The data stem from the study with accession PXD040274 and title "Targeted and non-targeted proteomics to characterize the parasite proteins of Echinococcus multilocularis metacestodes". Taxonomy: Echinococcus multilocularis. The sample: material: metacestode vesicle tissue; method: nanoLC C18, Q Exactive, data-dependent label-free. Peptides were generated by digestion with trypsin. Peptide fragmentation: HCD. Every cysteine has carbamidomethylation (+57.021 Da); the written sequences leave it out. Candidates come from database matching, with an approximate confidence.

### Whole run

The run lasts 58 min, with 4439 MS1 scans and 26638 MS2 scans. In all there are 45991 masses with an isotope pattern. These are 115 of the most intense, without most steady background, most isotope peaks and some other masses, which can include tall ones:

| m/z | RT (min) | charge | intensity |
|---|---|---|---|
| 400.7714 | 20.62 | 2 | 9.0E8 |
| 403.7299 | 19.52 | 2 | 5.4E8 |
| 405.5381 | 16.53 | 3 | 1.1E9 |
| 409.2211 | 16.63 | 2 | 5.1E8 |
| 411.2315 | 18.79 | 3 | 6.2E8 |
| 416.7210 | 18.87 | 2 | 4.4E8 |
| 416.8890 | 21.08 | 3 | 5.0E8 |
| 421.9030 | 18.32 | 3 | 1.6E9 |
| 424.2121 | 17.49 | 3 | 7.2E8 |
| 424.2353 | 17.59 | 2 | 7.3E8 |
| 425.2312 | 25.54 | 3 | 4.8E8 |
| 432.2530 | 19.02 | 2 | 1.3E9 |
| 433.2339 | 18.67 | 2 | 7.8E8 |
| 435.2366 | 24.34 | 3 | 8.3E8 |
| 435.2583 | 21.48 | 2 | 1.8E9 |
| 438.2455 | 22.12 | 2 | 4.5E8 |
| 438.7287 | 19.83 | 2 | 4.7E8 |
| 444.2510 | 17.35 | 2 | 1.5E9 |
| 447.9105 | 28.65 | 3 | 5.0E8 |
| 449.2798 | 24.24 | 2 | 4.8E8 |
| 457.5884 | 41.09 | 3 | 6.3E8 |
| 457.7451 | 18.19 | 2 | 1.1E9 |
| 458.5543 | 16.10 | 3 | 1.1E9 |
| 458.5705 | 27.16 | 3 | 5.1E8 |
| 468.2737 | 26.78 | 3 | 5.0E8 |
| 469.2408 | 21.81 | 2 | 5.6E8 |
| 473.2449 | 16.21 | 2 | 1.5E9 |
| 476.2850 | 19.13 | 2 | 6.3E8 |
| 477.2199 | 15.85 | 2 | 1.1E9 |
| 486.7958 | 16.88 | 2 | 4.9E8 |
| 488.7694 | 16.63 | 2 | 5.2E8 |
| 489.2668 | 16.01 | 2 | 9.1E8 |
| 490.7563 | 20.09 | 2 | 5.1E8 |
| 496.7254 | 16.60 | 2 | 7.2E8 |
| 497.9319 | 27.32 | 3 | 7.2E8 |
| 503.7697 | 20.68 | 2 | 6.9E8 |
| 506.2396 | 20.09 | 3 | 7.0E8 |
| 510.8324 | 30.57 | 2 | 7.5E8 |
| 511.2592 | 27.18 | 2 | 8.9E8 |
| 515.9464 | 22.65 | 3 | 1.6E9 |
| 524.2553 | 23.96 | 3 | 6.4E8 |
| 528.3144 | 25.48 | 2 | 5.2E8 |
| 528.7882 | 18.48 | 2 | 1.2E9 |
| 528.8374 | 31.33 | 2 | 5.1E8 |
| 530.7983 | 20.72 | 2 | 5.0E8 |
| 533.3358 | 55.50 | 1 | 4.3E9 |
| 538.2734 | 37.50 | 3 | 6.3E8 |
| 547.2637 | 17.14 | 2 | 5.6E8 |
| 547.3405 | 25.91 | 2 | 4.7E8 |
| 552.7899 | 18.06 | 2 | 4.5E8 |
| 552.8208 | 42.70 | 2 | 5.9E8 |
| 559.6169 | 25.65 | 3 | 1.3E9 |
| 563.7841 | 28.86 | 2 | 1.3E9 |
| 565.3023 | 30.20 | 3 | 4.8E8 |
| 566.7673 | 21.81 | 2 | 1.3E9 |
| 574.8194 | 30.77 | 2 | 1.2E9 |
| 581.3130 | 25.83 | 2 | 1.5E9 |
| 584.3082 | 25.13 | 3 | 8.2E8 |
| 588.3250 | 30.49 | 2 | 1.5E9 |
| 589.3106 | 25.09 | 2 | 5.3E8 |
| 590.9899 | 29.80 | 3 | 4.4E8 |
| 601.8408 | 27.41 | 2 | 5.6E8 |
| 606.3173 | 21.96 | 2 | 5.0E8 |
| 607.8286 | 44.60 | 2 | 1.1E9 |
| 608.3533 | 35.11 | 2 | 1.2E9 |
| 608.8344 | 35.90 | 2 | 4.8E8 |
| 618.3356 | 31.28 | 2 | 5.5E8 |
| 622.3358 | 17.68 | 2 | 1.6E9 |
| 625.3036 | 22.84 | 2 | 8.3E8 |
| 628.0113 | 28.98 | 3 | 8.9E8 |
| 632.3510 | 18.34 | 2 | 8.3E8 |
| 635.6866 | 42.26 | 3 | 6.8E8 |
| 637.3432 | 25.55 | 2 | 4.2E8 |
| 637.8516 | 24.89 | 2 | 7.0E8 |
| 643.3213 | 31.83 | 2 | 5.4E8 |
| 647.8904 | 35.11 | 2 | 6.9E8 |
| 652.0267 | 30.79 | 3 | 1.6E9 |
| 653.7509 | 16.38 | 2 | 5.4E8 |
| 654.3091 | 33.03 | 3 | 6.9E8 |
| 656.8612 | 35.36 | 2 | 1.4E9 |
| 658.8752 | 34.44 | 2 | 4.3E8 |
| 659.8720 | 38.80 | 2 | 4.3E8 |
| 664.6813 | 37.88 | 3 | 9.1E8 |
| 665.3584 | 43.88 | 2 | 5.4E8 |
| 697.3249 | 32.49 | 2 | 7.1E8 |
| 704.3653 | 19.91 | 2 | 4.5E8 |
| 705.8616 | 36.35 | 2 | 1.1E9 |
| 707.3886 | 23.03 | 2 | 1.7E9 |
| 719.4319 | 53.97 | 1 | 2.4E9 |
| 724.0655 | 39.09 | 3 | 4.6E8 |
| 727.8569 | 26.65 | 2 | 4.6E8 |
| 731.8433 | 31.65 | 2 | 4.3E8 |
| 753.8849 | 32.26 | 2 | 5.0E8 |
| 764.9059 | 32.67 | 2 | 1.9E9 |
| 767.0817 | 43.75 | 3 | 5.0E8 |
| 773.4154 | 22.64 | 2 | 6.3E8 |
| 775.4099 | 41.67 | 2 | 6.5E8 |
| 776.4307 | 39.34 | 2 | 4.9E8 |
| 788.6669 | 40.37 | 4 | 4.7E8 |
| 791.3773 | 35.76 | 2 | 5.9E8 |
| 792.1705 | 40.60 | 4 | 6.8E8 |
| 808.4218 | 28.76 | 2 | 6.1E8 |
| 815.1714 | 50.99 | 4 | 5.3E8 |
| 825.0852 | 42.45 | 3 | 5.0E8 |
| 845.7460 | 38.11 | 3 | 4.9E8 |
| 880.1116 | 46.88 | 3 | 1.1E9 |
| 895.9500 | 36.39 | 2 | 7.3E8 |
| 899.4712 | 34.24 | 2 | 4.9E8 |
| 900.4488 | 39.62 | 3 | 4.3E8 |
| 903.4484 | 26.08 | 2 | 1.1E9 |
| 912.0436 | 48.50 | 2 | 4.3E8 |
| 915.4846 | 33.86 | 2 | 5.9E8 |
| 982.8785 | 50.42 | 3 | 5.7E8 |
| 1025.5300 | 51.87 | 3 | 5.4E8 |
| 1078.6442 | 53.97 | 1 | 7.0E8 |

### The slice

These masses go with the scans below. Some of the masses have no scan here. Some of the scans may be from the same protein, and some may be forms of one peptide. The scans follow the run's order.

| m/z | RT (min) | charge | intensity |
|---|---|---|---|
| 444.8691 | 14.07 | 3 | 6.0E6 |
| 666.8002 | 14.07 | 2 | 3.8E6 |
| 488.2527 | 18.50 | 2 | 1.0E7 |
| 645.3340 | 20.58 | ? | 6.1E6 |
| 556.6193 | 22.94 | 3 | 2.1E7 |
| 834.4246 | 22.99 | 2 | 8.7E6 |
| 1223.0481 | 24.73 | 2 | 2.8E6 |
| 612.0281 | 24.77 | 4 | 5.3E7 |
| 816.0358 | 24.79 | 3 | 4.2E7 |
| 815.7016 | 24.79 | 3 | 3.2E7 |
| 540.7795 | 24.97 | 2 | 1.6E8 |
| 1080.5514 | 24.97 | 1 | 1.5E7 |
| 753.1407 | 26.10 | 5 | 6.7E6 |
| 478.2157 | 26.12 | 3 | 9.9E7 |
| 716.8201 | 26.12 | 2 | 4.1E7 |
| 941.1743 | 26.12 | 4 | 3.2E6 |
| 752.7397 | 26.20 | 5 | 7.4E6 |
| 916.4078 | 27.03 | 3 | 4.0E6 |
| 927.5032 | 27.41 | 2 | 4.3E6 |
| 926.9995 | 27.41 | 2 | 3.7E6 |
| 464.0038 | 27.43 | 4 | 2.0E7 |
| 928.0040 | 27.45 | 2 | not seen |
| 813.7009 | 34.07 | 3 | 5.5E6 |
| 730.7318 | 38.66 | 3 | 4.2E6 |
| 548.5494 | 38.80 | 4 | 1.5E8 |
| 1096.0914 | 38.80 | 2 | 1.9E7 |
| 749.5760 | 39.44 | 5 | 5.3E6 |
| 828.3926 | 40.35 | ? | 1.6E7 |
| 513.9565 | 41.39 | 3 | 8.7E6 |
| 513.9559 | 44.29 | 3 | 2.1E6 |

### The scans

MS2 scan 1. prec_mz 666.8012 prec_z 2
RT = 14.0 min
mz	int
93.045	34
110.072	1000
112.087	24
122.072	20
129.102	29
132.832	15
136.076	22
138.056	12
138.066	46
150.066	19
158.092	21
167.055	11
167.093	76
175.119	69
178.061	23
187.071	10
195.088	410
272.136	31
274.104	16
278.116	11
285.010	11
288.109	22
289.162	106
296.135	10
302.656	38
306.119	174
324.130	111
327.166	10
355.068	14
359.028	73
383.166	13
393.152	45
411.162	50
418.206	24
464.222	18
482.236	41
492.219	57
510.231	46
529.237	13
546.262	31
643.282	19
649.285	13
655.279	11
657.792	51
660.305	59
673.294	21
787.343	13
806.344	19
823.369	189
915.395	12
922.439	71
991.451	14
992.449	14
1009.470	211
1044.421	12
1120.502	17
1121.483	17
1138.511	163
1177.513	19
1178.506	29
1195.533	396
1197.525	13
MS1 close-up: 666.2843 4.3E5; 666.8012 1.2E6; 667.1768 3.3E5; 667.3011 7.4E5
Ion assignments: 175.12 y1 +R, 289.16 y2 +N, 418.21 y3 +E, 546.26 y4 +Q, 660.31 y5 +N, 823.37 y6 +Y, 922.44 y7 +V, 1009.47 y8 +S, 1138.51 y9 +E, 1195.53 y10 +G, 195.09 b2 +HG, 324.13 b3 +E, 411.16 b4 +S, 510.23 b5 +V, 673.29 b6 +Y, 787.34 b7 +N, 915.40 b8 +Q, 158.09 y1-NH3, 272.14 y2-NH3, 529.24 y4-NH3, 643.28 y5-NH3, 806.34 y6-NH3, 991.45 y8-H2O, 992.45 y8-NH3, 1120.50 y9-H2O, 1121.48 y9-NH3, 1177.51 y10-H2O, 1178.51 y10-NH3, 306.12 b3-H2O, 393.15 b4-H2O, 492.22 b5-H2O, 655.28 b6-H2O, 167.09 a2, 296.14 a3, 383.17 a4, 482.24 a5, 657.79 precursor-H2O++, 187.07 internal-GE, 274.10 internal-GES, 110.07 Imm-H, 112.09 Imm-R-NH3, 136.08 Imm-Y
Likeliest peptide: HGESVYNQENR - very high
Protein: phosphoglycerate mutase (2,3-diphosphoglycerate-dependent) (EmuJ_000799500, A0A068YDW9)

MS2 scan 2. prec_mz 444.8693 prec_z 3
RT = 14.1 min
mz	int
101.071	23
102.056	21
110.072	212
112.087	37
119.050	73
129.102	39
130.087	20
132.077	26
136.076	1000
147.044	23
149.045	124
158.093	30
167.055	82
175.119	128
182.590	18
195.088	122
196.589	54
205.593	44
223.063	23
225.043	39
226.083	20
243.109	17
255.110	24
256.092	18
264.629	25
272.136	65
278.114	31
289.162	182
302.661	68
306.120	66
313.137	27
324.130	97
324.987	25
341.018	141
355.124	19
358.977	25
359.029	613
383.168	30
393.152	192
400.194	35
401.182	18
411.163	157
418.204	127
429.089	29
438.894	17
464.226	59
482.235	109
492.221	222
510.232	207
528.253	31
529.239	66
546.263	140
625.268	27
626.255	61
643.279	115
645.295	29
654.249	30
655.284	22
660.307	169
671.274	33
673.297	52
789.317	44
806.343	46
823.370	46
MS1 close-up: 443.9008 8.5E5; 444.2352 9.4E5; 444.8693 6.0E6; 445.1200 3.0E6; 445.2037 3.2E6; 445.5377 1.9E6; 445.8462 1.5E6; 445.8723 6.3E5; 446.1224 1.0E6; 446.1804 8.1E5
Same neutral mass as scan 1, at another charge and at about the same time. Recurring here: that scan's b5, b6, y1, y2, y3, y4, y5 and y6.
Ion assignments: 175.12 y1 +R, 289.16 y2 +N, 418.20 y3 +E, 546.26 y4 +Q, 660.31 y5 +N, 823.37 y6 +Y, 195.09 b2 +HG, 324.13 b3 +E, 411.16 b4 +S, 510.23 b5 +V, 673.30 b6 +Y, 158.09 y1-NH3, 272.14 y2-NH3, 400.19 y3-H2O, 401.18 y3-NH3, 528.25 y4-H2O, 529.24 y4-NH3, 264.63 y4-H2O++, 643.28 y5-NH3, 806.34 y6-NH3, 306.12 b3-H2O, 393.15 b4-H2O, 492.22 b5-H2O, 655.28 b6-H2O, 383.17 a4, 482.24 a5, 243.11 internal-NQ, 278.11 internal-YN, 101.07 Imm-Q, 102.06 Imm-E, 110.07 Imm-H, 112.09 Imm-R-NH3, 136.08 Imm-Y
Likeliest peptide: HGESVYNQENR - very high
Protein: phosphoglycerate mutase (2,3-diphosphoglycerate-dependent) (EmuJ_000799500, A0A068YDW9)

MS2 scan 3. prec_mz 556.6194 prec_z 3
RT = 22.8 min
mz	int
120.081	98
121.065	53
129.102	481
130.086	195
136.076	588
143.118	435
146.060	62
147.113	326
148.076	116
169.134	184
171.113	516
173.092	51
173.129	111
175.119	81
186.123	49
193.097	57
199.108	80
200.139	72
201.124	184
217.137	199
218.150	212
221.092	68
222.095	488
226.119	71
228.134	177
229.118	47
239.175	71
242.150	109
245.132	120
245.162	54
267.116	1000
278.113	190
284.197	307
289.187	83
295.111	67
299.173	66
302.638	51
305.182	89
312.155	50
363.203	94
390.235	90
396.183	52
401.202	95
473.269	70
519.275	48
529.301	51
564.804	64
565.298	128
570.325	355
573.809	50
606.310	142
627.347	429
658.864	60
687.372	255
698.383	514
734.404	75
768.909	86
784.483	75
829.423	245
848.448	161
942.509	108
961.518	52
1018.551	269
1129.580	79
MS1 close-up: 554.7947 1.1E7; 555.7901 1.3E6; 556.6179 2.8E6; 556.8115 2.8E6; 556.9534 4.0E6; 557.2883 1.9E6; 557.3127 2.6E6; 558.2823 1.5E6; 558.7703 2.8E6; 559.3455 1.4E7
Ion assignments: 147.11 y1 +K, 218.15 y2 +A, 289.19 y3 +A, 390.24 y4 +T, 519.28 y5 +E, 606.31 y6 +S, 734.40 y7 +K, 848.45 y8 +N, 1018.55 y10 +GL, 573.81 y11++ +Q, 658.86 y13++ +GL, 687.37 y14++ +G, 768.91 y15++ +Y, 295.11 b2 +MY, 129.10 y1-H2O, 130.09 y1-NH3, 200.14 y2-H2O, 201.12 y2-NH3, 1129.58 y11-NH3, 564.80 y11-H2O++, 565.30 y11-NH3++, 267.12 a2, 228.13 internal-GGL, 278.11 internal-YGG, 299.17 internal-GLQ, 136.08 Imm-Y
Likeliest peptide: MYGGLQGLNKSETAAK - very high
Protein: phosphoglycerate mutase (2,3-diphosphoglycerate-dependent) (EmuJ_000799500, A0A068YDW9)

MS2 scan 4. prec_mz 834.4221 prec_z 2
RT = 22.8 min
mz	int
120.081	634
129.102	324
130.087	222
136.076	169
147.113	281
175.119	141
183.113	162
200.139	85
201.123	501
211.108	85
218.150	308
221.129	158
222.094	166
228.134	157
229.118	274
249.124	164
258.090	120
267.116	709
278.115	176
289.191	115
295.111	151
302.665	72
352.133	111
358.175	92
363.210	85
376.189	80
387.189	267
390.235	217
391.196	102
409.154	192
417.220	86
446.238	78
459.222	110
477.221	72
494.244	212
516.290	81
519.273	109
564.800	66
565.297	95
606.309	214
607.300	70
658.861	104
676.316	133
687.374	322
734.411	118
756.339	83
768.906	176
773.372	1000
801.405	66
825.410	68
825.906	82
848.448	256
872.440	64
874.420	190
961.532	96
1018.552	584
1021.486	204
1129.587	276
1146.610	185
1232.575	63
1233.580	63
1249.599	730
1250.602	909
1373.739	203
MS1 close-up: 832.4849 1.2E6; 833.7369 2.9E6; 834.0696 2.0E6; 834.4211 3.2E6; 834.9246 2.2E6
The same neutral mass as scan 3, at another charge and at about the same time. Recurring here: that scan's y5, y6, y7, y8, y10, y13++, y14++ and y15++.
Ion assignments: 147.11 y1 +K, 218.15 y2 +A, 289.19 y3 +A, 390.24 y4 +T, 519.27 y5 +E, 606.31 y6 +S, 734.41 y7 +K, 848.45 y8 +N, 961.53 y9 +L, 1018.55 y10 +G, 1146.61 y11 +Q, 658.86 y13++ +GL, 1373.74 y14 +G, 687.37 y14++, 768.91 y15++ +Y, 295.11 b2 +MY, 352.13 b3 +G, 409.15 b4 +G, 129.10 y1-H2O, 130.09 y1-NH3, 200.14 y2-H2O, 201.12 y2-NH3, 1129.59 y11-NH3, 564.80 y11-H2O++, 565.30 y11-NH3++, 267.12 a2, 825.91 precursor-NH3++, 228.13 internal-LN, 278.12 internal-YGG, 391.20 internal-YGGL, 459.22 internal-NKSE, 136.08 Imm-Y
Likeliest peptide: MYGGLQGLNKSETAAK - very high
Protein: phosphoglycerate mutase (2,3-diphosphoglycerate-dependent) (EmuJ_000799500, A0A068YDW9)

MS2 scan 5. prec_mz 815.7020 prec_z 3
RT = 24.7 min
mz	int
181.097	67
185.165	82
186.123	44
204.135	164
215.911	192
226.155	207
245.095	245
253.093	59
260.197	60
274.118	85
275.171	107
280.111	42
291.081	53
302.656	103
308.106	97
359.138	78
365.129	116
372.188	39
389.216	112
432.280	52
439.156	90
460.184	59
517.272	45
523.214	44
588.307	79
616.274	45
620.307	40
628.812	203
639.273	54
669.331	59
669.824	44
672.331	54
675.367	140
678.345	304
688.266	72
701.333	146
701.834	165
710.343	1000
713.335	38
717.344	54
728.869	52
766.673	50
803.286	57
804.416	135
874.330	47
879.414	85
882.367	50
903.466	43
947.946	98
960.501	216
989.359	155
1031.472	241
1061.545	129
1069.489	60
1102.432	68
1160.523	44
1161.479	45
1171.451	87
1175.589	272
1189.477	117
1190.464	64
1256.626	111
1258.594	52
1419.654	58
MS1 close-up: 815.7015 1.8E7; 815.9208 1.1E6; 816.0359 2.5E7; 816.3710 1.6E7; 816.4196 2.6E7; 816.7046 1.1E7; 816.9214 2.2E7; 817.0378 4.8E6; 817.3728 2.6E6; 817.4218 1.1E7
Ion assignments: 204.14 y2 +GK, 275.17 y3 +A, 389.22 y4 +N, 517.27 y5 +Q, 588.31 y6 +A, 717.34 y7 +E, 1031.47 y10 +GEQ, 1256.63 y12 +PK, 628.81 y12++, 672.33 y13++ +S, 728.87 y14++ +L, 879.41 y17++ +DAD, 947.95 y18++ +H, 1069.49 y20++ +GW, 713.34 y20+++, 766.67 y21+++ +C, 308.11 b2 +FC, 365.13 b3 +G, 688.27 b5 +WH, 803.29 b6 +D, 874.33 b7 +A, 989.36 b8 +D, 1102.43 b9 +L, 1189.48 b10 +S, 186.12 y2-H2O, 372.19 y4-NH3, 620.31 y12-NH3++, 1171.45 b10-H2O, 280.11 a2, 1161.48 a10, 439.16 internal-HDAD
Likeliest peptide: FCGWHDADLSPKGEQEAQNAGK - very high
Protein: phosphoglycerate mutase (2,3-diphosphoglycerate-dependent) (EmuJ_000799500, A0A068YDW9)
Apparently also in the isolation window: VLPM[Oxidation]NTGVEGGETALK (2+, m/z 816.42): 260.20 y2, 432.28 y4, 675.37 y7, 960.50 y10, 1061.55 y11, 1175.59 y12

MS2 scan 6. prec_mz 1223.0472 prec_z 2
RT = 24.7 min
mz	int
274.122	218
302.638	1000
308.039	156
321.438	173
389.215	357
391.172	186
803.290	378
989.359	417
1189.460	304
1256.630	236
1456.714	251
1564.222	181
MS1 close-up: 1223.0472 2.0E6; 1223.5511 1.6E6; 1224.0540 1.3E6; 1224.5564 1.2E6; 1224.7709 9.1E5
Same neutral mass as scan 5, in a different charge state and at about the same time. The peaks in common include scan 5's b6, b8, b10, y4 and y12.
Ion assignments: 389.22 y4, 1256.63 y12, 1456.71 y14 +LS, 803.29 b6, 989.36 b8 +AD, 1189.46 b10 +LS
Likeliest peptide: FCGWHDADLSPKGEQEAQNAGK - low
Protein: phosphoglycerate mutase (2,3-diphosphoglycerate-dependent) (EmuJ_000799500, A0A068YDW9), if the peptide is right

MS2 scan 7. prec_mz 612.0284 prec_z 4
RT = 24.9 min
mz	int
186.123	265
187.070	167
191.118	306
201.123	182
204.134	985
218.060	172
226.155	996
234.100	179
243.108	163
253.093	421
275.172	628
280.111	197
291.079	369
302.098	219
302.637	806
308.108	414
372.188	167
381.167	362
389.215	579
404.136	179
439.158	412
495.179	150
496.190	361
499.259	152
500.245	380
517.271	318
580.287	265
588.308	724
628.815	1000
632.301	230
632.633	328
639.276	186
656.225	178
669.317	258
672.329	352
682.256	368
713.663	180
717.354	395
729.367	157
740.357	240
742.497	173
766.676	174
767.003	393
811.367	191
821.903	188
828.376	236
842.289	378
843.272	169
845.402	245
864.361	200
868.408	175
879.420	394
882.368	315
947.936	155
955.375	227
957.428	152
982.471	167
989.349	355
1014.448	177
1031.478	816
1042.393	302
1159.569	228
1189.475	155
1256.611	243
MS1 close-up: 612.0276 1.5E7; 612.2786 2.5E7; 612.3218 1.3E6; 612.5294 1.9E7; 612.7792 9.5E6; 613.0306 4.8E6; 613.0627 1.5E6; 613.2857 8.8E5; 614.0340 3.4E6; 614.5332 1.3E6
The same neutral mass as scan 5, at another charge and at about the same time. Recurring here: scan 5's y7, y10, y12, y12++, y13++, y17++, y18++ and y21+++.
Ion assignments: 204.13 y2 +GK, 275.17 y3 +A, 389.22 y4 +N, 517.27 y5 +Q, 588.31 y6 +A, 717.35 y7 +E, 845.40 y8 +Q, 1031.48 y10 +GE, 1159.57 y11 +K, 580.29 y11++, 1256.61 y12 +P, 628.82 y12++, 672.33 y13++ +S, 821.90 y16++ +ADL, 879.42 y17++ +D, 947.94 y18++ +H, 632.30 y18+++, 766.68 y21+++ +CGW, 308.11 b2 +FC, 989.35 b8, 495.18 b8++, 1189.48 b10 +LS, 767.00 b21+++, 186.12 y2-H2O, 372.19 y4-NH3, 500.25 y5-NH3, 828.38 y8-NH3, 957.43 y9-NH3, 1014.45 y10-NH3, 280.11 a2, 187.07 internal-DA, 201.12 internal-LS, 218.06 internal-CG, 226.16 internal-PK, 243.11 internal-QN, 253.09 internal-HD, 302.10 internal-DAD, 381.17 internal-GWH, 404.14 internal-CGW, 439.16 internal-HDAD, 496.19 internal-GWHD, 669.32 internal-PKGEQE, 632.63 y18+++ isotope
Likeliest peptide: FCGWHDADLSPKGEQEAQNAGK - very high
Protein: phosphoglycerate mutase (2,3-diphosphoglycerate-dependent) (EmuJ_000799500, A0A068YDW9)

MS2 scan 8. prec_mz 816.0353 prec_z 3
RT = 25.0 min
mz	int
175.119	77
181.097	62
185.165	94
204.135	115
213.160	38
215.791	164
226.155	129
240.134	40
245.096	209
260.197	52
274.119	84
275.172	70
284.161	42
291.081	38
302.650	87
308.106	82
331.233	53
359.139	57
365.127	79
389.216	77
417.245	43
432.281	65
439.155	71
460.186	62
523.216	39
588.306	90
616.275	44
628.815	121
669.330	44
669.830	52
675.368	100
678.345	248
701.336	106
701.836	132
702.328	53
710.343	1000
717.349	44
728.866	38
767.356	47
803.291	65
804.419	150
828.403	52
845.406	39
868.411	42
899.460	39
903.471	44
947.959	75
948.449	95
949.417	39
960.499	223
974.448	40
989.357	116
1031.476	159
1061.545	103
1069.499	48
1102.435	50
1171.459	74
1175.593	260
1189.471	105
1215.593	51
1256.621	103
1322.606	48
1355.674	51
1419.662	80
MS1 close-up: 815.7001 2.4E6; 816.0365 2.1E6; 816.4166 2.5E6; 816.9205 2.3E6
Ion assignments: 204.14 y2 +GK, 275.17 y3 +A, 389.22 y4 +N, 588.31 y6 +AQ, 717.35 y7 +E, 845.41 y8 +Q, 974.45 y9 +E, 1031.48 y10 +G, 1256.62 y12 +PK, 628.82 y12++, 728.87 y14++ +LS, 947.96 y18++, 1069.50 y20++ +GW, 308.11 b2 +FC, 365.13 b3 +G, 803.29 b6 +WHD, 989.36 b8 +AD, 1102.44 b9 +L, 1189.47 b10 +S, 1171.46 b10-H2O, 439.16 internal-HDAD
Likeliest peptide: FCGWHDADLSPKGEQEAQNAGK at M+1 - very high
Protein: phosphoglycerate mutase (2,3-diphosphoglycerate-dependent) (EmuJ_000799500, A0A068YDW9)

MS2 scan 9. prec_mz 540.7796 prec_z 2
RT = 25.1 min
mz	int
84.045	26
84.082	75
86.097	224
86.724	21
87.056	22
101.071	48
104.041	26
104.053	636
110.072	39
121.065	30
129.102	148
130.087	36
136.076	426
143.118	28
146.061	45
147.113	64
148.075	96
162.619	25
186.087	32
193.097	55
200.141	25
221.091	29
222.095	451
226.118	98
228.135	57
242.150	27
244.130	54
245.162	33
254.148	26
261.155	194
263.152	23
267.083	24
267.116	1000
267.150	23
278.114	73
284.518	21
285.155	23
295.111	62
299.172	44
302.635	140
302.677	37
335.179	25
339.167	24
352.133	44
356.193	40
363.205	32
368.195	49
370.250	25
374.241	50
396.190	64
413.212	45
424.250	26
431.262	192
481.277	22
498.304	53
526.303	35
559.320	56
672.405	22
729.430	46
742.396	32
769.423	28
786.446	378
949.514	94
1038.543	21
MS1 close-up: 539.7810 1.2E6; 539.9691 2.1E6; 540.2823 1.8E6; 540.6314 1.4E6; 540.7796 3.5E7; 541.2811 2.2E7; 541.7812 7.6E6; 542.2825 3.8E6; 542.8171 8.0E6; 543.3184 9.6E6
Compared with scan 4, the neutral mass is about 587.29 Da lighter. Shared peaks include scan 4's b2, b3 and y1. Moved by the same mass: that scan's y8 to 261.16 (y2 here), y9 to 374.24 (y3 here), y10 to 431.26 (y4 here), y11 to 559.32 (y5 here), y14 to 786.45 (y8 here).
Ion assignments: 147.11 y1 +K, 261.16 y2 +N, 374.24 y3 +L, 431.26 y4 +G, 559.32 y5 +Q, 672.41 y6 +L, 729.43 y7 +G, 786.45 y8 +G, 949.51 y9 +Y, 295.11 b2 +MY, 352.13 b3 +G, 129.10 y1-H2O, 130.09 y1-NH3, 244.13 y2-NH3, 769.42 y8-NH3, 267.12 a2, 186.09 internal-QG, 193.10 internal-YG-CO, 200.14 internal-LN-CO, 221.09 internal-YG, 228.14 internal-LN, 242.15 internal-LQ, 278.11 internal-YGG, 285.16 internal-GLN, 299.17 internal-GLQ, 356.19 internal-GGLQ, 413.21 internal-QGLN, 84.05 Imm-Q-NH3, 84.08 Imm-K-NH3, 86.10 Imm-L/I, 87.06 Imm-N, 101.07 Imm-Q, 104.05 Imm-M, 136.08 Imm-Y
Likeliest peptide: MYGGLQGLNK - very high
Protein: phosphoglycerate mutase (2,3-diphosphoglycerate-dependent) (EmuJ_000799500, A0A068YDW9)

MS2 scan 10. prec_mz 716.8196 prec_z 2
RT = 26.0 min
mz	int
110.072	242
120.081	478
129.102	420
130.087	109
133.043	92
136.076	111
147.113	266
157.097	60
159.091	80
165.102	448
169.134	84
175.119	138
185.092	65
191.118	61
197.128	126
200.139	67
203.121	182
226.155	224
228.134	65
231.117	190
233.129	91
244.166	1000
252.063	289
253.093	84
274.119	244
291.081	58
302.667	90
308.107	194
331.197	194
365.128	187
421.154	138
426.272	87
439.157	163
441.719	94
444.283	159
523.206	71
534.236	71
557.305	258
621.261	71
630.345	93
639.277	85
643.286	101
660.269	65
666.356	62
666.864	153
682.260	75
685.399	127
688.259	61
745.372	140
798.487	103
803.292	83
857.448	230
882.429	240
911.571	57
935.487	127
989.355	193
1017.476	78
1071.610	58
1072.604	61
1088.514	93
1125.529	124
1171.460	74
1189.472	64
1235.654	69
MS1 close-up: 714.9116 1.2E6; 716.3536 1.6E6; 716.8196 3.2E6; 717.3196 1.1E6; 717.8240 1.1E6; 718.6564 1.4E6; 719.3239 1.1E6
Against scan 5, this peptide measures about 1012.46 Da lighter. Recurring here: scan 5's b2, b3, b5, b6, b8 and b10. Moved by the same mass, divided by the ion's charge: that scan's y12 to 244.17 (y2 here), y18++ to 441.72 (y8++ here).
Ion assignments: 147.11 y1 +K, 244.17 y2 +P, 331.20 y3 +S, 444.28 y4 +L, 630.35 y6 +AD, 745.37 y7 +D, 882.43 y8 +H, 441.72 y8++, 1125.53 y10 +GW, 643.29 y11++ +C, 308.11 b2 +FC, 365.13 b3 +G, 688.26 b5 +WH, 803.29 b6 +D, 989.36 b8 +AD, 1189.47 b10 +LS, 129.10 y1-H2O, 130.09 y1-NH3, 226.16 y2-H2O, 426.27 y4-H2O, 1171.46 b10-H2O, 660.27 a5, 157.10 internal-SP-CO, 185.09 internal-SP, 253.09 internal-HD, 439.16 internal-HDAD, 110.07 Imm-H, 120.08 Imm-F, 133.04 Imm-C(cam), 159.09 Imm-W
Likeliest peptide: FCGWHDADLSPK - very high
Protein: phosphoglycerate mutase (2,3-diphosphoglycerate-dependent) (EmuJ_000799500, A0A068YDW9)
Apparently also in the isolation window: VPYCLLKPTSPR (2+, m/z 715.90): 175.12 y1, 197.13 b2, 557.31 y5, 685.40 y6, 798.49 y7, 911.57 y8

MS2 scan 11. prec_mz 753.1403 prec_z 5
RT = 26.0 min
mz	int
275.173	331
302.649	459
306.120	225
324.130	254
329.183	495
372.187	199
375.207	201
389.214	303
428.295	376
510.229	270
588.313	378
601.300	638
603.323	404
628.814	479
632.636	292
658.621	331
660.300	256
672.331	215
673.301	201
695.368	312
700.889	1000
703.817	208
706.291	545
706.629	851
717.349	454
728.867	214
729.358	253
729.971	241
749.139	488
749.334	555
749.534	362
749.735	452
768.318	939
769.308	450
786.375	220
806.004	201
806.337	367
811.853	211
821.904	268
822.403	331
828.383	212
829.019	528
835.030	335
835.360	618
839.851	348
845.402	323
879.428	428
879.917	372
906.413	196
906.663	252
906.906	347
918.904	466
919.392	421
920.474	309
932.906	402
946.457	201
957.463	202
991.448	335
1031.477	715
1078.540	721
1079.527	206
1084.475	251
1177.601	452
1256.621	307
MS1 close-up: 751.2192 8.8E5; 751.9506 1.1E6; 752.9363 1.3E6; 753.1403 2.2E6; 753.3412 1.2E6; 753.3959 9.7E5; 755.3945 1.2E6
Ion assignments: 275.17 y3 +AGK, 389.21 y4 +N, 588.31 y6 +AQ, 717.35 y7 +E, 845.40 y8 +Q, 1031.48 y10 +GE, 1256.62 y12 +PK, 628.81 y12++, 672.33 y13++ +S, 728.87 y14++ +L, 786.38 y15++ +D, 821.90 y16++ +A, 879.43 y17++ +D, 991.45 y26+++, 324.13 b3 +HGE, 510.23 b5 +SV, 673.30 b6 +Y, 839.85 b14++, 932.91 b15++ +W, 706.29 b17+++ +HD, 729.97 b18+++ +A, 768.32 b19+++ +D, 806.00 b20+++ +L, 835.03 b21+++ +S, 372.19 y4-NH3, 828.38 y8-NH3, 306.12 b3-H2O, 749.14 precursor-NH3^5, 706.63 b17+++ isotope, 749.33 precursor-NH3^5 isotope, 749.53 precursor-NH3^5 2nd isotope, 749.74 precursor-NH3^5 3rd isotope, 806.34 b20+++ isotope, 822.40 y16++ isotope, 835.36 b21+++ isotope
Likeliest peptide: HGESVYNQENRFCGWHDADLSPKGEQEAQNAGK at M+3 - very high
Protein: phosphoglycerate mutase (2,3-diphosphoglycerate-dependent) (EmuJ_000799500, A0A068YDW9)

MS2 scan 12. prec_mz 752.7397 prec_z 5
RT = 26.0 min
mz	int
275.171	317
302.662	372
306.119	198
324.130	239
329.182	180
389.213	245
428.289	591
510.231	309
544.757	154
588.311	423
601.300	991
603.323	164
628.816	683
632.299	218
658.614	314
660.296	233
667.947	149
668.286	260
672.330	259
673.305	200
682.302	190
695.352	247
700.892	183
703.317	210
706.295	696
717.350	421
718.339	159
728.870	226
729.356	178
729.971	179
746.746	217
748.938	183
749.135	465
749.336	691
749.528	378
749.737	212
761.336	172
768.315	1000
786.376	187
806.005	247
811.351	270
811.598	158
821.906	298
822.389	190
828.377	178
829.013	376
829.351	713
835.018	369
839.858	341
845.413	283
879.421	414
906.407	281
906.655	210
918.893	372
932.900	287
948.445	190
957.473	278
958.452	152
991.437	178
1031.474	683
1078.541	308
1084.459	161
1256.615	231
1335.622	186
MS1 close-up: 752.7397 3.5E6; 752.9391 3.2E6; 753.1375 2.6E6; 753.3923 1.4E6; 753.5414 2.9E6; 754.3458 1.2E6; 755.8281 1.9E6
Ion assignments: 275.17 y3 +AGK, 389.21 y4 +N, 588.31 y6 +AQ, 717.35 y7 +E, 845.41 y8 +Q, 1031.47 y10 +GE, 1256.62 y12 +PK, 628.82 y12++, 672.33 y13++ +S, 728.87 y14++ +L, 786.38 y15++ +D, 821.91 y16++ +A, 879.42 y17++ +D, 632.30 y18+++ +H, 991.44 y26+++, 324.13 b3 +HGE, 510.23 b5 +SV, 673.31 b6 +Y, 811.35 b13++, 839.86 b14++ +G, 932.90 b15++ +W, 667.95 b16+++ +H, 706.30 b17+++ +D, 729.97 b18+++ +A, 768.32 b19+++ +D, 806.01 b20+++ +L, 835.02 b21+++ +S, 828.38 y8-NH3, 306.12 b3-H2O, 748.94 precursor-H2O^5, 749.14 precursor-NH3^5, 668.29 b16+++ isotope, 749.34 precursor-NH3^5 isotope
Likeliest peptide: HGESVYNQENRFCGWHDADLSPKGEQEAQNAGK at M+1 - very high
Protein: phosphoglycerate mutase (2,3-diphosphoglycerate-dependent) (EmuJ_000799500, A0A068YDW9)

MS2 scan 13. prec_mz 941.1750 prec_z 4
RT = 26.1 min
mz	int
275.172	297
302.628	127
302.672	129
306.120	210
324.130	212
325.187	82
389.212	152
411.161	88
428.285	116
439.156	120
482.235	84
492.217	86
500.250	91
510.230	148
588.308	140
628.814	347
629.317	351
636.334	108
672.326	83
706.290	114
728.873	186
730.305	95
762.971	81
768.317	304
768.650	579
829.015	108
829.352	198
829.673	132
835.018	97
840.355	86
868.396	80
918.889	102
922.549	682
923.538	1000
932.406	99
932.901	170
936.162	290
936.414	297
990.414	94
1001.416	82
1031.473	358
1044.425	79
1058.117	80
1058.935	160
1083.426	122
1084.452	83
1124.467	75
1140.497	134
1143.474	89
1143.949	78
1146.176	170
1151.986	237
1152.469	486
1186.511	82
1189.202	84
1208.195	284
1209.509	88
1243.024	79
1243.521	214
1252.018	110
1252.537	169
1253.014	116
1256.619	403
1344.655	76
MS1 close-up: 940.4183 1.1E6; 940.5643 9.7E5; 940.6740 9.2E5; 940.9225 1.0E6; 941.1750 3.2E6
Ion assignments: 275.17 y3 +AGK, 389.21 y4 +N, 588.31 y6 +AQ, 1031.47 y10, 1256.62 y12 +PK, 628.81 y12++, 672.33 y13++ +S, 728.87 y14++ +L, 324.13 b3 +HGE, 411.16 b4 +S, 510.23 b5 +V, 1044.43 b9, 932.90 b15++, 1001.42 b16++ +H, 1058.94 b17++ +D, 706.29 b17+++, 1151.99 b19++ +AD, 768.32 b19+++, 1252.02 b21++ +LS, 835.02 b21+++, 500.25 y5-NH3, 1140.50 y21-H2O++, 306.12 b3-H2O, 492.22 b5-H2O, 1243.02 b21-H2O++, 1243.52 b21-NH3++, 482.24 a5, 936.16 precursor-NH3++++, 439.16 internal-HDAD, 629.32 y12++ isotope, 768.65 b19+++ isotope, 936.41 precursor-NH3++++ isotope
Likeliest peptide: HGESVYNQENRFCGWHDADLSPKGEQEAQNAGK at M+3 - high
Protein: phosphoglycerate mutase (2,3-diphosphoglycerate-dependent) (EmuJ_000799500, A0A068YDW9)

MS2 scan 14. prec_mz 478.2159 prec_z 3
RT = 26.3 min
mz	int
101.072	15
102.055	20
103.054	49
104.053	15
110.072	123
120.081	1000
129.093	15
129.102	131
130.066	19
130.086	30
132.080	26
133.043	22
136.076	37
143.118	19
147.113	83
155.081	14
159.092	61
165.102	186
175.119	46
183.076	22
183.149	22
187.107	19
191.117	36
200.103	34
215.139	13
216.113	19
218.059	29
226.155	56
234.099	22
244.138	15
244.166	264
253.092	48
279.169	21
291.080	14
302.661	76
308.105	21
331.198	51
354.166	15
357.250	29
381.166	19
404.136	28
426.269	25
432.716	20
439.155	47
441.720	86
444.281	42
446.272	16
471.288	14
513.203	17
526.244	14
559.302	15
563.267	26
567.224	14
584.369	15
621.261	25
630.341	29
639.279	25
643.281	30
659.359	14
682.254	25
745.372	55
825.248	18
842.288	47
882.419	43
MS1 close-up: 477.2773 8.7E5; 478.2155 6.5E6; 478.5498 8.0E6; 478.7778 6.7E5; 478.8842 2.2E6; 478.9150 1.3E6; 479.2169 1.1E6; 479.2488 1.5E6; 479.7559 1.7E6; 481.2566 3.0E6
Same neutral mass as scan 10, at another charge and at about the same time. Recurring here: that scan's y2, y3, y4, y6, y7, y8, y8++ and y11++.
Ion assignments: 147.11 y1 +K, 244.17 y2 +P, 331.20 y3 +S, 444.28 y4 +L, 559.30 y5 +D, 630.34 y6 +A, 745.37 y7 +D, 882.42 y8 +H, 441.72 y8++, 563.27 y10++ +GW, 643.28 y11++ +C, 308.11 b2 +FC, 129.10 y1-H2O, 130.09 y1-NH3, 226.16 y2-H2O, 426.27 y4-H2O, 432.72 y8-H2O++, 526.24 y9-NH3++, 218.06 internal-CG, 253.09 internal-HD, 381.17 internal-GWH, 404.14 internal-CGW, 439.16 internal-HDAD, 110.07 Imm-H, 120.08 Imm-F, 133.04 Imm-C(cam), 159.09 Imm-W
Likeliest peptide: FCGWHDADLSPK - very high
Protein: phosphoglycerate mutase (2,3-diphosphoglycerate-dependent) (EmuJ_000799500, A0A068YDW9)

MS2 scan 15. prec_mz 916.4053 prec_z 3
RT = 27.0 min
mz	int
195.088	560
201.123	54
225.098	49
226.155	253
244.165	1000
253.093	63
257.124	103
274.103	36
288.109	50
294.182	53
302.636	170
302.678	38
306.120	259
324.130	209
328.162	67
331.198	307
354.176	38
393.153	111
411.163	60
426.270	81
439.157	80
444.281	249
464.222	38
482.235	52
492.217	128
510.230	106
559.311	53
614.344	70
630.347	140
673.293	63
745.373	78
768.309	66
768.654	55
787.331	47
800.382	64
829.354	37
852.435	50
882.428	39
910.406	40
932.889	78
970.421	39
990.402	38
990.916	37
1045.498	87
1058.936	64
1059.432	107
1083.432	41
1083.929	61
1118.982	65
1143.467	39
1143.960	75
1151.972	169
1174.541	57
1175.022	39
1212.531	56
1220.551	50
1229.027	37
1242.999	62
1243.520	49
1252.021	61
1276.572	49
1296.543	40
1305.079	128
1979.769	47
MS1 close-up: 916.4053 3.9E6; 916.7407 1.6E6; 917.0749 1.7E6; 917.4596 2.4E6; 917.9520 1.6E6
Ion assignments: 244.17 y2 +PK, 331.20 y3 +S, 444.28 y4 +L, 559.31 y5 +D, 630.35 y6 +A, 745.37 y7 +D, 882.43 y8 +H, 1118.98 y18++, 1276.57 y21++ +ESV, 1305.08 y22++ +G, 195.09 b2 +HG, 324.13 b3 +E, 411.16 b4 +S, 510.23 b5 +V, 673.29 b6 +Y, 787.33 b7 +N, 932.89 b15++, 1058.94 b17++ +HD, 1151.97 b19++ +AD, 1252.02 b21++ +LS, 226.16 y2-H2O, 426.27 y4-H2O, 306.12 b3-H2O, 393.15 b4-H2O, 492.22 b5-H2O, 1143.47 b19-NH3++, 1243.52 b21-NH3++, 482.24 a5, 910.41 precursor-NH3+++, 201.12 internal-LS, 225.10 internal-HD-CO, 253.09 internal-HD, 274.10 internal-GES, 439.16 internal-HDAD, 1059.43 b17++ isotope, 1143.96 b19-NH3++ isotope
Likeliest peptide: HGESVYNQENRFCGWHDADLSPK at M+1 - very high
Protein: phosphoglycerate mutase (2,3-diphosphoglycerate-dependent) (EmuJ_000799500, A0A068YDW9)

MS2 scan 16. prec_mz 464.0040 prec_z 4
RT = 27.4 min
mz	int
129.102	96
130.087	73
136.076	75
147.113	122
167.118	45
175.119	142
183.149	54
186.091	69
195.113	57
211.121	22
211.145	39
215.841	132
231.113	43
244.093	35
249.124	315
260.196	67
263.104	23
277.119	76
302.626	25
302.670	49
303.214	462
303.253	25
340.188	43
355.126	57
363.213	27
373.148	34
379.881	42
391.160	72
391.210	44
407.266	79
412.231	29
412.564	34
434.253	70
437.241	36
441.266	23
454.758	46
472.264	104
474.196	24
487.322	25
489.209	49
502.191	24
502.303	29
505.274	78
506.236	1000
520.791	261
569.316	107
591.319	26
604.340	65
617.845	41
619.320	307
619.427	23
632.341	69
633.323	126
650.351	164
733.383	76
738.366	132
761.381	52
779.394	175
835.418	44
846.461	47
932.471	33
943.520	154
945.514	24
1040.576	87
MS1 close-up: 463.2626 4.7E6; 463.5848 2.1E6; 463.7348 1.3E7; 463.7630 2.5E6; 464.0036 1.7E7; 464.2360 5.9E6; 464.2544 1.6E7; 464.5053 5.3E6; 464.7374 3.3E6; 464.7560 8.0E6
Ion assignments: 175.12 y1 +R, 303.21 y2 +K, 505.27 y4 +SD, 604.34 y5 +V, 733.38 y6 +E, 846.46 y7 +L, 943.52 y8 +P, 472.26 y8++, 1040.58 y9 +P, 520.79 y9++, 569.32 y10++ +P, 379.88 y10+++, 617.85 y11++ +P, 412.23 y11+++, 391.21 b3 +RAY, 506.24 b4 +D, 619.32 b5 +I, 211.12 b2-NH3, 489.21 b4-NH3, 363.21 a3, 167.12 internal-PP-CO, 183.15 internal-IP-CO, 195.11 internal-PP, 211.15 internal-IP, 340.19 internal-PLE, 437.24 internal-PPLE, 502.30 internal-PPPPL, 136.08 Imm-Y, 412.56 y11+++ isotope
Likeliest peptide: RAYDIPPPPLEVSDKR - very high
Protein: phosphoglycerate mutase (2,3-diphosphoglycerate-dependent) (EmuJ_000799500, A0A068YDW9)

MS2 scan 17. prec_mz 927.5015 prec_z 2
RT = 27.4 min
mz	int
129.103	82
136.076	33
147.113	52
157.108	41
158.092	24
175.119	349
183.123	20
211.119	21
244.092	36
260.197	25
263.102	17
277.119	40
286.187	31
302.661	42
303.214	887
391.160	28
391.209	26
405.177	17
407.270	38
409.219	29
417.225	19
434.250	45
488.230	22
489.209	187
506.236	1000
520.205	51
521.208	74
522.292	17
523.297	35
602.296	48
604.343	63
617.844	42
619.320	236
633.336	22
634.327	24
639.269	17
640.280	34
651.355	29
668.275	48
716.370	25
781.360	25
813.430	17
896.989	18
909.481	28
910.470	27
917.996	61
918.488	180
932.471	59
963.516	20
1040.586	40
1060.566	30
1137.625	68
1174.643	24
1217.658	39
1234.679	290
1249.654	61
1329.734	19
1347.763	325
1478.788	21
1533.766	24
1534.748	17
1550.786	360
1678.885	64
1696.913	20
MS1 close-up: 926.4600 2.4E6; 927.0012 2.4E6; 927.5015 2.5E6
Ion assignments: 175.12 y1 +R, 303.21 y2 +K, 604.34 y5 +VSD, 1137.63 y10, 1234.68 y11 +P, 617.84 y11++, 1347.76 y12 +I, 391.21 b3 +RAY, 506.24 b4 +D, 619.32 b5 +I, 716.37 b6 +P, 813.43 b7 +P, 910.47 b8 +P, 1249.65 b11 +PLE, 1550.79 b14 +VSD, 1678.89 b15 +K, 157.11 y1-H2O, 158.09 y1-NH3, 286.19 y2-NH3, 1217.66 y11-NH3, 211.12 b2-NH3, 488.23 b4-H2O, 489.21 b4-NH3, 602.30 b5-NH3, 1533.77 b14-NH3, 918.00 precursor-H2O++, 918.49 precursor-NH3++, 136.08 Imm-Y
Likeliest peptide: RAYDIPPPPLEVSDKR at M+1 - very high
Protein: phosphoglycerate mutase (2,3-diphosphoglycerate-dependent) (EmuJ_000799500, A0A068YDW9)

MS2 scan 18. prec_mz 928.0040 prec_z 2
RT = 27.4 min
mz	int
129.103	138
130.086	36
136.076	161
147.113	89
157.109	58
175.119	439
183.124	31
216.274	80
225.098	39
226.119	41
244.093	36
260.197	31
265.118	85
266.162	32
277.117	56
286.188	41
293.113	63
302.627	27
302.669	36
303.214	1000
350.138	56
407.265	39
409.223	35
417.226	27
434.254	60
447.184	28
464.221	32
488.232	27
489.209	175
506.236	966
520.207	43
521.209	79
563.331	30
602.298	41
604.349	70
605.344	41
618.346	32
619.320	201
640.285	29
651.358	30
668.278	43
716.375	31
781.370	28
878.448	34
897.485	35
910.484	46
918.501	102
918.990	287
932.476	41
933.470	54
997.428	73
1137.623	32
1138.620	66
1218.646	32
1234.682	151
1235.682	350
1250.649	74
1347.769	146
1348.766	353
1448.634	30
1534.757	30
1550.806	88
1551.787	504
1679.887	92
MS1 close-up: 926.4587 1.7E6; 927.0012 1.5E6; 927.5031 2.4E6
Ion assignments: 175.12 y1 +R, 303.21 y2 +K, 604.35 y5 +VSD, 1137.62 y10, 1234.68 y11 +P, 1347.77 y12 +I, 506.24 b4, 619.32 b5 +I, 716.38 b6 +P, 910.48 b8 +PP, 1550.81 b14, 157.11 y1-H2O, 286.19 y2-NH3, 1679.89 y15-NH3, 488.23 b4-H2O, 489.21 b4-NH3, 602.30 b5-NH3, 918.50 precursor-NH3++, 350.14 internal-AYD, 136.08 Imm-Y, 1138.62 y10 isotope, 1235.68 y11 isotope, 1348.77 y12 isotope
Likeliest peptide: RAYDIPPPPLEVSDKR at M+2 - high
Protein: phosphoglycerate mutase (2,3-diphosphoglycerate-dependent) (EmuJ_000799500, A0A068YDW9)

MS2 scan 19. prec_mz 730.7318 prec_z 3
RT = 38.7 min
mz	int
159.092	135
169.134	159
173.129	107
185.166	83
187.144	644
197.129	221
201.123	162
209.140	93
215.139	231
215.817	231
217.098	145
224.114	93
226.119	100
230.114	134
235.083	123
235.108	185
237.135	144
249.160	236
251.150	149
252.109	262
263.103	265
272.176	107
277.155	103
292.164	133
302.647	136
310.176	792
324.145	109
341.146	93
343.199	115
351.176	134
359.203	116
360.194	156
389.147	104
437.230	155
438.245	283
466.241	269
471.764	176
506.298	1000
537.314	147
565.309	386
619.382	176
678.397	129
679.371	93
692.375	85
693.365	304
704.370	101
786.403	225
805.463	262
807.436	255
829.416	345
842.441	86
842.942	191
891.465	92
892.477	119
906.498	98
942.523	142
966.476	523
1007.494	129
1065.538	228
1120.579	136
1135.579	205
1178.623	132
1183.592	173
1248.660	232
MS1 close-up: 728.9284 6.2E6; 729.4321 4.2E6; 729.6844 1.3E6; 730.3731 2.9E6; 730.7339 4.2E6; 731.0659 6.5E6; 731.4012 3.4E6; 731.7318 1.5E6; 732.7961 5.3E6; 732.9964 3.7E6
Ion assignments: 310.18 y2 +YK, 506.30 y4 +PV, 619.38 y5 +I, 805.46 y6 +W, 942.52 y7 +H, 471.76 y7++, 692.38 y11++, 215.14 b2 +TL, 466.24 b4 +NH, 565.31 b5 +V, 678.40 b6 +L, 807.44 b7 +E, 906.50 b8 +V, 1135.58 b10 +ND, 1248.66 b11 +L, 693.37 b12++ +H, 786.40 b13++ +W, 842.94 b14++ +I, 891.47 b15++ +P, 292.16 y2-H2O, 197.13 b2-H2O, 187.14 a2, 438.25 a4, 537.31 a5, 209.14 internal-HV-CO, 224.11 internal-NH-CO, 237.14 internal-HV, 251.15 internal-LH, 252.11 internal-NH, 324.15 internal-HW, 351.18 internal-NHV, 360.19 internal-PVY, 437.23 internal-LHW, 159.09 Imm-W
Likeliest peptide: TLNHVLEVNDLHWIPVYK - very high
Protein: phosphoglycerate mutase (2,3-diphosphoglycerate-dependent) (EmuJ_000799500, A0A068YDW9)

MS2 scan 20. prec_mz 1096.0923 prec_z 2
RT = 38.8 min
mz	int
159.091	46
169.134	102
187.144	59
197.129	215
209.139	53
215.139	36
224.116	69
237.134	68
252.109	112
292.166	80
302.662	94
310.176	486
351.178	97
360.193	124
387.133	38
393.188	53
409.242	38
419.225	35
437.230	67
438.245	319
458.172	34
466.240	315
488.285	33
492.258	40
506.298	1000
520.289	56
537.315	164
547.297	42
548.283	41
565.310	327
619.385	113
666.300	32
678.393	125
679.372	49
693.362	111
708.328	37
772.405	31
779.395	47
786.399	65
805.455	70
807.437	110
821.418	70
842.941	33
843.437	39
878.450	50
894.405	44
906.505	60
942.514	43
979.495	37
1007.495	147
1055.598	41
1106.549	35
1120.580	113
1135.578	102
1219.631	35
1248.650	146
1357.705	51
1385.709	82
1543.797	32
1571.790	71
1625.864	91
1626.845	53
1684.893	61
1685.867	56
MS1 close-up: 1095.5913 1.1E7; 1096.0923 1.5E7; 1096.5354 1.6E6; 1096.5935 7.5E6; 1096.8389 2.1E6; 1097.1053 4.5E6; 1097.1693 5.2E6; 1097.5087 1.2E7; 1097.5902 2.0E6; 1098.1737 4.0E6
Ion assignments: 310.18 y2 +YK, 409.24 y3 +V, 506.30 y4 +P, 619.39 y5 +I, 805.46 y6 +W, 942.51 y7 +H, 1055.60 y8 +L, 1625.86 y13, 215.14 b2 +TL, 466.24 b4 +NH, 565.31 b5 +V, 678.39 b6 +L, 807.44 b7 +E, 906.51 b8 +V, 1135.58 b10 +ND, 1248.65 b11 +L, 1385.71 b12 +H, 693.36 b12++, 1571.79 b13 +W, 786.40 b13++, 1684.89 b14 +I, 842.94 b14++, 292.17 y2-H2O, 488.29 y4-H2O, 197.13 b2-H2O, 547.30 b5-H2O, 548.28 b5-NH3, 187.14 a2, 438.25 a4, 537.32 a5, 1543.80 a13, 209.14 internal-HV-CO, 224.12 internal-NH-CO, 237.13 internal-HV, 252.11 internal-NH, 351.18 internal-NHV, 360.19 internal-PVY, 437.23 internal-LHW, 159.09 Imm-W, 843.44 b14++ isotope
Likeliest peptide: TLNHVLEVNDLHWIPVYK at M+1 - very high
Protein: phosphoglycerate mutase (2,3-diphosphoglycerate-dependent) (EmuJ_000799500, A0A068YDW9)

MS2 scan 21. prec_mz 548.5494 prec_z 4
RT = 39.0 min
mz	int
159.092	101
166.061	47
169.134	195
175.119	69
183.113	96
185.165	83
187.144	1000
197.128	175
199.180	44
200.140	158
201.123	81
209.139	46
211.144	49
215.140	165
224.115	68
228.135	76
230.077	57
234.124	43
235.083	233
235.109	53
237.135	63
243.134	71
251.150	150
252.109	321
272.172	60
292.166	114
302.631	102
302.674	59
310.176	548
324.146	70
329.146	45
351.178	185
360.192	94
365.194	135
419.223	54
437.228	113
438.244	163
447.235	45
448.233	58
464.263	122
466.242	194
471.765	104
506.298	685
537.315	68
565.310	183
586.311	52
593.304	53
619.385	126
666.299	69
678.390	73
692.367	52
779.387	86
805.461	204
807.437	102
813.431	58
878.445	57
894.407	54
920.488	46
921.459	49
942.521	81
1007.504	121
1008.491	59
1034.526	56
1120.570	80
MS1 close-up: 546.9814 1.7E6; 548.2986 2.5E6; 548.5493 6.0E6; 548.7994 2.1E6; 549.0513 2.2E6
Ion assignments: 310.18 y2 +YK, 506.30 y4 +PV, 619.39 y5 +I, 805.46 y6 +W, 942.52 y7 +H, 471.77 y7++, 813.43 y13++, 215.14 b2 +TL, 466.24 b4 +NH, 565.31 b5 +V, 678.39 b6 +L, 807.44 b7 +E, 292.17 y2-H2O, 197.13 b2-H2O, 448.23 b4-H2O, 187.14 a2, 438.24 a4, 537.32 a5, 200.14 internal-LN-CO, 209.14 internal-HV-CO, 211.14 internal-IP, 224.12 internal-NH-CO, 228.14 internal-LN, 230.08 internal-ND, 237.14 internal-HV, 243.13 internal-LE, 251.15 internal-LH, 252.11 internal-NH, 324.15 internal-HW, 329.15 internal-VND, 351.18 internal-NHV, 360.19 internal-PVY, 365.19 internal-LNH, 437.23 internal-LHW, 464.26 internal-LNHV, 159.09 Imm-W
Likeliest peptide: TLNHVLEVNDLHWIPVYK at M+1 - very high
Protein: phosphoglycerate mutase (2,3-diphosphoglycerate-dependent) (EmuJ_000799500, A0A068YDW9)

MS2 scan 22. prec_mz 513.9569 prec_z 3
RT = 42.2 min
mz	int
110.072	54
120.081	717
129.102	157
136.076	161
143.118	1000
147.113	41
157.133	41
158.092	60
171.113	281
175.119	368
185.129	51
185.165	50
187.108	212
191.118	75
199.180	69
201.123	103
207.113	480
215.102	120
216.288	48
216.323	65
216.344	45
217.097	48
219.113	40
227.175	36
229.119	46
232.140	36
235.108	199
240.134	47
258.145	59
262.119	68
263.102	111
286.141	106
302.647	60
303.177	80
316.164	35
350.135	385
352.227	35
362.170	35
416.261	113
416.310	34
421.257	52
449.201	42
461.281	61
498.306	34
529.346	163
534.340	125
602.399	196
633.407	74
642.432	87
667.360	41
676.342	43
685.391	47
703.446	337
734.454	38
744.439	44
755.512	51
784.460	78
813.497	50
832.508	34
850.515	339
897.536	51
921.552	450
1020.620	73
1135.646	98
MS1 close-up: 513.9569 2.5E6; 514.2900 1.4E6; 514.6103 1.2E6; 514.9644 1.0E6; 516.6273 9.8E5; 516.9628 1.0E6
Ion assignments: 175.12 y1 +R, 602.40 y5, 703.45 y6 +T, 352.23 y6++, 850.52 y7 +F, 921.55 y8 +A, 461.28 y8++, 1020.62 y9 +V, 1135.65 y10 +D, 171.11 b2 +GL, 258.15 b3 +S, 158.09 y1-NH3, 832.51 y7-H2O, 240.13 b3-H2O, 143.12 a2, 187.11 internal-SV, 191.12 internal-AF-CO, 201.12 internal-LS, 207.11 internal-SF-CO, 215.10 internal-DV, 217.10 internal-SF-H2O, 219.11 internal-AF, 235.11 internal-SF, 263.10 internal-FD, 286.14 internal-DVA, 350.14 internal-SFD, 362.17 internal-FDV, 449.20 internal-SFDV, 120.08 Imm-F
Likeliest peptide: GLSFDVAFTSVLKR - very high
Protein: phosphoglycerate mutase (2,3-diphosphoglycerate-dependent) (EmuJ_000799500, A0A068YDW9)

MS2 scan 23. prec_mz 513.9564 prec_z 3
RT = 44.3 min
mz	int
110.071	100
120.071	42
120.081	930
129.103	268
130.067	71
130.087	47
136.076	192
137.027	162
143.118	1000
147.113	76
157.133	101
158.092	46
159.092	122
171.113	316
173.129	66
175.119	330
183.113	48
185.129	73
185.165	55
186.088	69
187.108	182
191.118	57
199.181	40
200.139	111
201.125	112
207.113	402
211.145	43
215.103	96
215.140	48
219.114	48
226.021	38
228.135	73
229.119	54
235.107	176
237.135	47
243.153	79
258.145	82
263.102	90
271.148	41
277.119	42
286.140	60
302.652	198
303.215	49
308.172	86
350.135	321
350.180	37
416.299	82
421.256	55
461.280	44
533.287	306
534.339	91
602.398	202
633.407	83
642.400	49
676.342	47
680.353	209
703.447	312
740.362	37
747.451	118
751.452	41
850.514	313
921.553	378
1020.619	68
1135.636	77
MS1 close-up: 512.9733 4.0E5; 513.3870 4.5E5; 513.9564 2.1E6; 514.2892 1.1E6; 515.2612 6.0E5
The same precursor as scan 22, but 2 min later. Shared peaks include that scan's b3, y1, y5, y6, y7, y8, y8++ and y9.
Ion assignments: 175.12 y1 +R, 303.22 y2 +K, 416.30 y3 +L, 602.40 y5 +SV, 703.45 y6 +T, 850.51 y7 +F, 921.55 y8 +A, 461.28 y8++, 1020.62 y9 +V, 171.11 b2 +GL, 258.15 b3 +S, 158.09 y1-NH3, 200.14 y3-NH3++, 143.12 a2, 173.13 internal-LS-CO, 183.11 internal-LS-H2O, 187.11 internal-SV, 191.12 internal-AF-CO, 201.13 internal-LS, 207.11 internal-SF-CO, 215.10 internal-DV, 219.11 internal-AF, 235.11 internal-SF, 263.10 internal-FD, 286.14 internal-DVA, 350.14 internal-SFD, 120.08 Imm-F
Likeliest peptide: GLSFDVAFTSVLKR - very high
Protein: phosphoglycerate mutase (2,3-diphosphoglycerate-dependent) (EmuJ_000799500, A0A068YDW9)

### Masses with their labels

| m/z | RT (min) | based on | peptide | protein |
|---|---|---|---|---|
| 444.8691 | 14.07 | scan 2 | HGESVYNQENR | phosphoglycerate mutase (2,3-diphosphoglycerate-dependent) (A0A068YDW9) |
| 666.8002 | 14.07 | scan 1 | HGESVYNQENR | phosphoglycerate mutase (2,3-diphosphoglycerate-dependent) (A0A068YDW9) |
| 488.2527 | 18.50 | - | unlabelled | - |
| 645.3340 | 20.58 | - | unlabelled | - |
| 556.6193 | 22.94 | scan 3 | MYGGLQGLNKSETAAK | phosphoglycerate mutase (2,3-diphosphoglycerate-dependent) (A0A068YDW9) |
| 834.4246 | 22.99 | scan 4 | MYGGLQGLNKSETAAK | phosphoglycerate mutase (2,3-diphosphoglycerate-dependent) (A0A068YDW9) |
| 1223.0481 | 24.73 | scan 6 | FCGWHDADLSPKGEQEAQNAGK (uncertain) | phosphoglycerate mutase (2,3-diphosphoglycerate-dependent) (A0A068YDW9), if the peptide is right |
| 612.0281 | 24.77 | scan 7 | FCGWHDADLSPKGEQEAQNAGK | phosphoglycerate mutase (2,3-diphosphoglycerate-dependent) (A0A068YDW9) |
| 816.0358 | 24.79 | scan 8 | FCGWHDADLSPKGEQEAQNAGK at M+1 | phosphoglycerate mutase (2,3-diphosphoglycerate-dependent) (A0A068YDW9) |
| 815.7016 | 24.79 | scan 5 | FCGWHDADLSPKGEQEAQNAGK | phosphoglycerate mutase (2,3-diphosphoglycerate-dependent) (A0A068YDW9) |
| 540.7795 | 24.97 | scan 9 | MYGGLQGLNK | phosphoglycerate mutase (2,3-diphosphoglycerate-dependent) (A0A068YDW9) |
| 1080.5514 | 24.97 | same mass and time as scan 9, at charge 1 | MYGGLQGLNK | phosphoglycerate mutase (2,3-diphosphoglycerate-dependent) (A0A068YDW9) |
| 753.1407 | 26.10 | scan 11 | HGESVYNQENRFCGWHDADLSPKGEQEAQNAGK at M+3 | phosphoglycerate mutase (2,3-diphosphoglycerate-dependent) (A0A068YDW9) |
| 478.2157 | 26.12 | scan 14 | FCGWHDADLSPK | phosphoglycerate mutase (2,3-diphosphoglycerate-dependent) (A0A068YDW9) |
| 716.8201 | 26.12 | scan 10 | FCGWHDADLSPK | phosphoglycerate mutase (2,3-diphosphoglycerate-dependent) (A0A068YDW9) |
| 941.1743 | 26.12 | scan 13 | HGESVYNQENRFCGWHDADLSPKGEQEAQNAGK at M+3 | phosphoglycerate mutase (2,3-diphosphoglycerate-dependent) (A0A068YDW9) |
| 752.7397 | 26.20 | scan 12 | HGESVYNQENRFCGWHDADLSPKGEQEAQNAGK at M+1 | phosphoglycerate mutase (2,3-diphosphoglycerate-dependent) (A0A068YDW9) |
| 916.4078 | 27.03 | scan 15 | HGESVYNQENRFCGWHDADLSPK at M+1 | phosphoglycerate mutase (2,3-diphosphoglycerate-dependent) (A0A068YDW9) |
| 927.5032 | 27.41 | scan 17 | RAYDIPPPPLEVSDKR at M+1 | phosphoglycerate mutase (2,3-diphosphoglycerate-dependent) (A0A068YDW9) |
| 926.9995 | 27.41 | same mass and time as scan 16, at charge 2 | RAYDIPPPPLEVSDKR | phosphoglycerate mutase (2,3-diphosphoglycerate-dependent) (A0A068YDW9) |
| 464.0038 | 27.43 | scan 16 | RAYDIPPPPLEVSDKR | phosphoglycerate mutase (2,3-diphosphoglycerate-dependent) (A0A068YDW9) |
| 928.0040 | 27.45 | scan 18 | RAYDIPPPPLEVSDKR at M+2 | phosphoglycerate mutase (2,3-diphosphoglycerate-dependent) (A0A068YDW9) |
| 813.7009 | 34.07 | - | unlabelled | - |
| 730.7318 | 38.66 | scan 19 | TLNHVLEVNDLHWIPVYK | phosphoglycerate mutase (2,3-diphosphoglycerate-dependent) (A0A068YDW9) |
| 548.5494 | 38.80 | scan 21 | TLNHVLEVNDLHWIPVYK at M+1 | phosphoglycerate mutase (2,3-diphosphoglycerate-dependent) (A0A068YDW9) |
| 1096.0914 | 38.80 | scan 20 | TLNHVLEVNDLHWIPVYK at M+1 | phosphoglycerate mutase (2,3-diphosphoglycerate-dependent) (A0A068YDW9) |
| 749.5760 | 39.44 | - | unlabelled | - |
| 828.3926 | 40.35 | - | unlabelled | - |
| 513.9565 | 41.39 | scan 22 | GLSFDVAFTSVLKR | phosphoglycerate mutase (2,3-diphosphoglycerate-dependent) (A0A068YDW9) |
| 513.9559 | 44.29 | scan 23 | GLSFDVAFTSVLKR | phosphoglycerate mutase (2,3-diphosphoglycerate-dependent) (A0A068YDW9) |

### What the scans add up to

- Scans 1, 2, 3, 4, 5, 7, 8, 9, 10, 11, 12, 13, 14, 15, 16, 17, 18, 19, 20, 21, 22 and 23: 10 peptides of phosphoglycerate mutase (2,3-diphosphoglycerate-dependent) (EmuJ_000799500, A0A068YDW9). These scans cover residues 12-44, 50-63, 67-84, 92-107 and 118-133 of its 297 residues. Scan 6 may belong here too.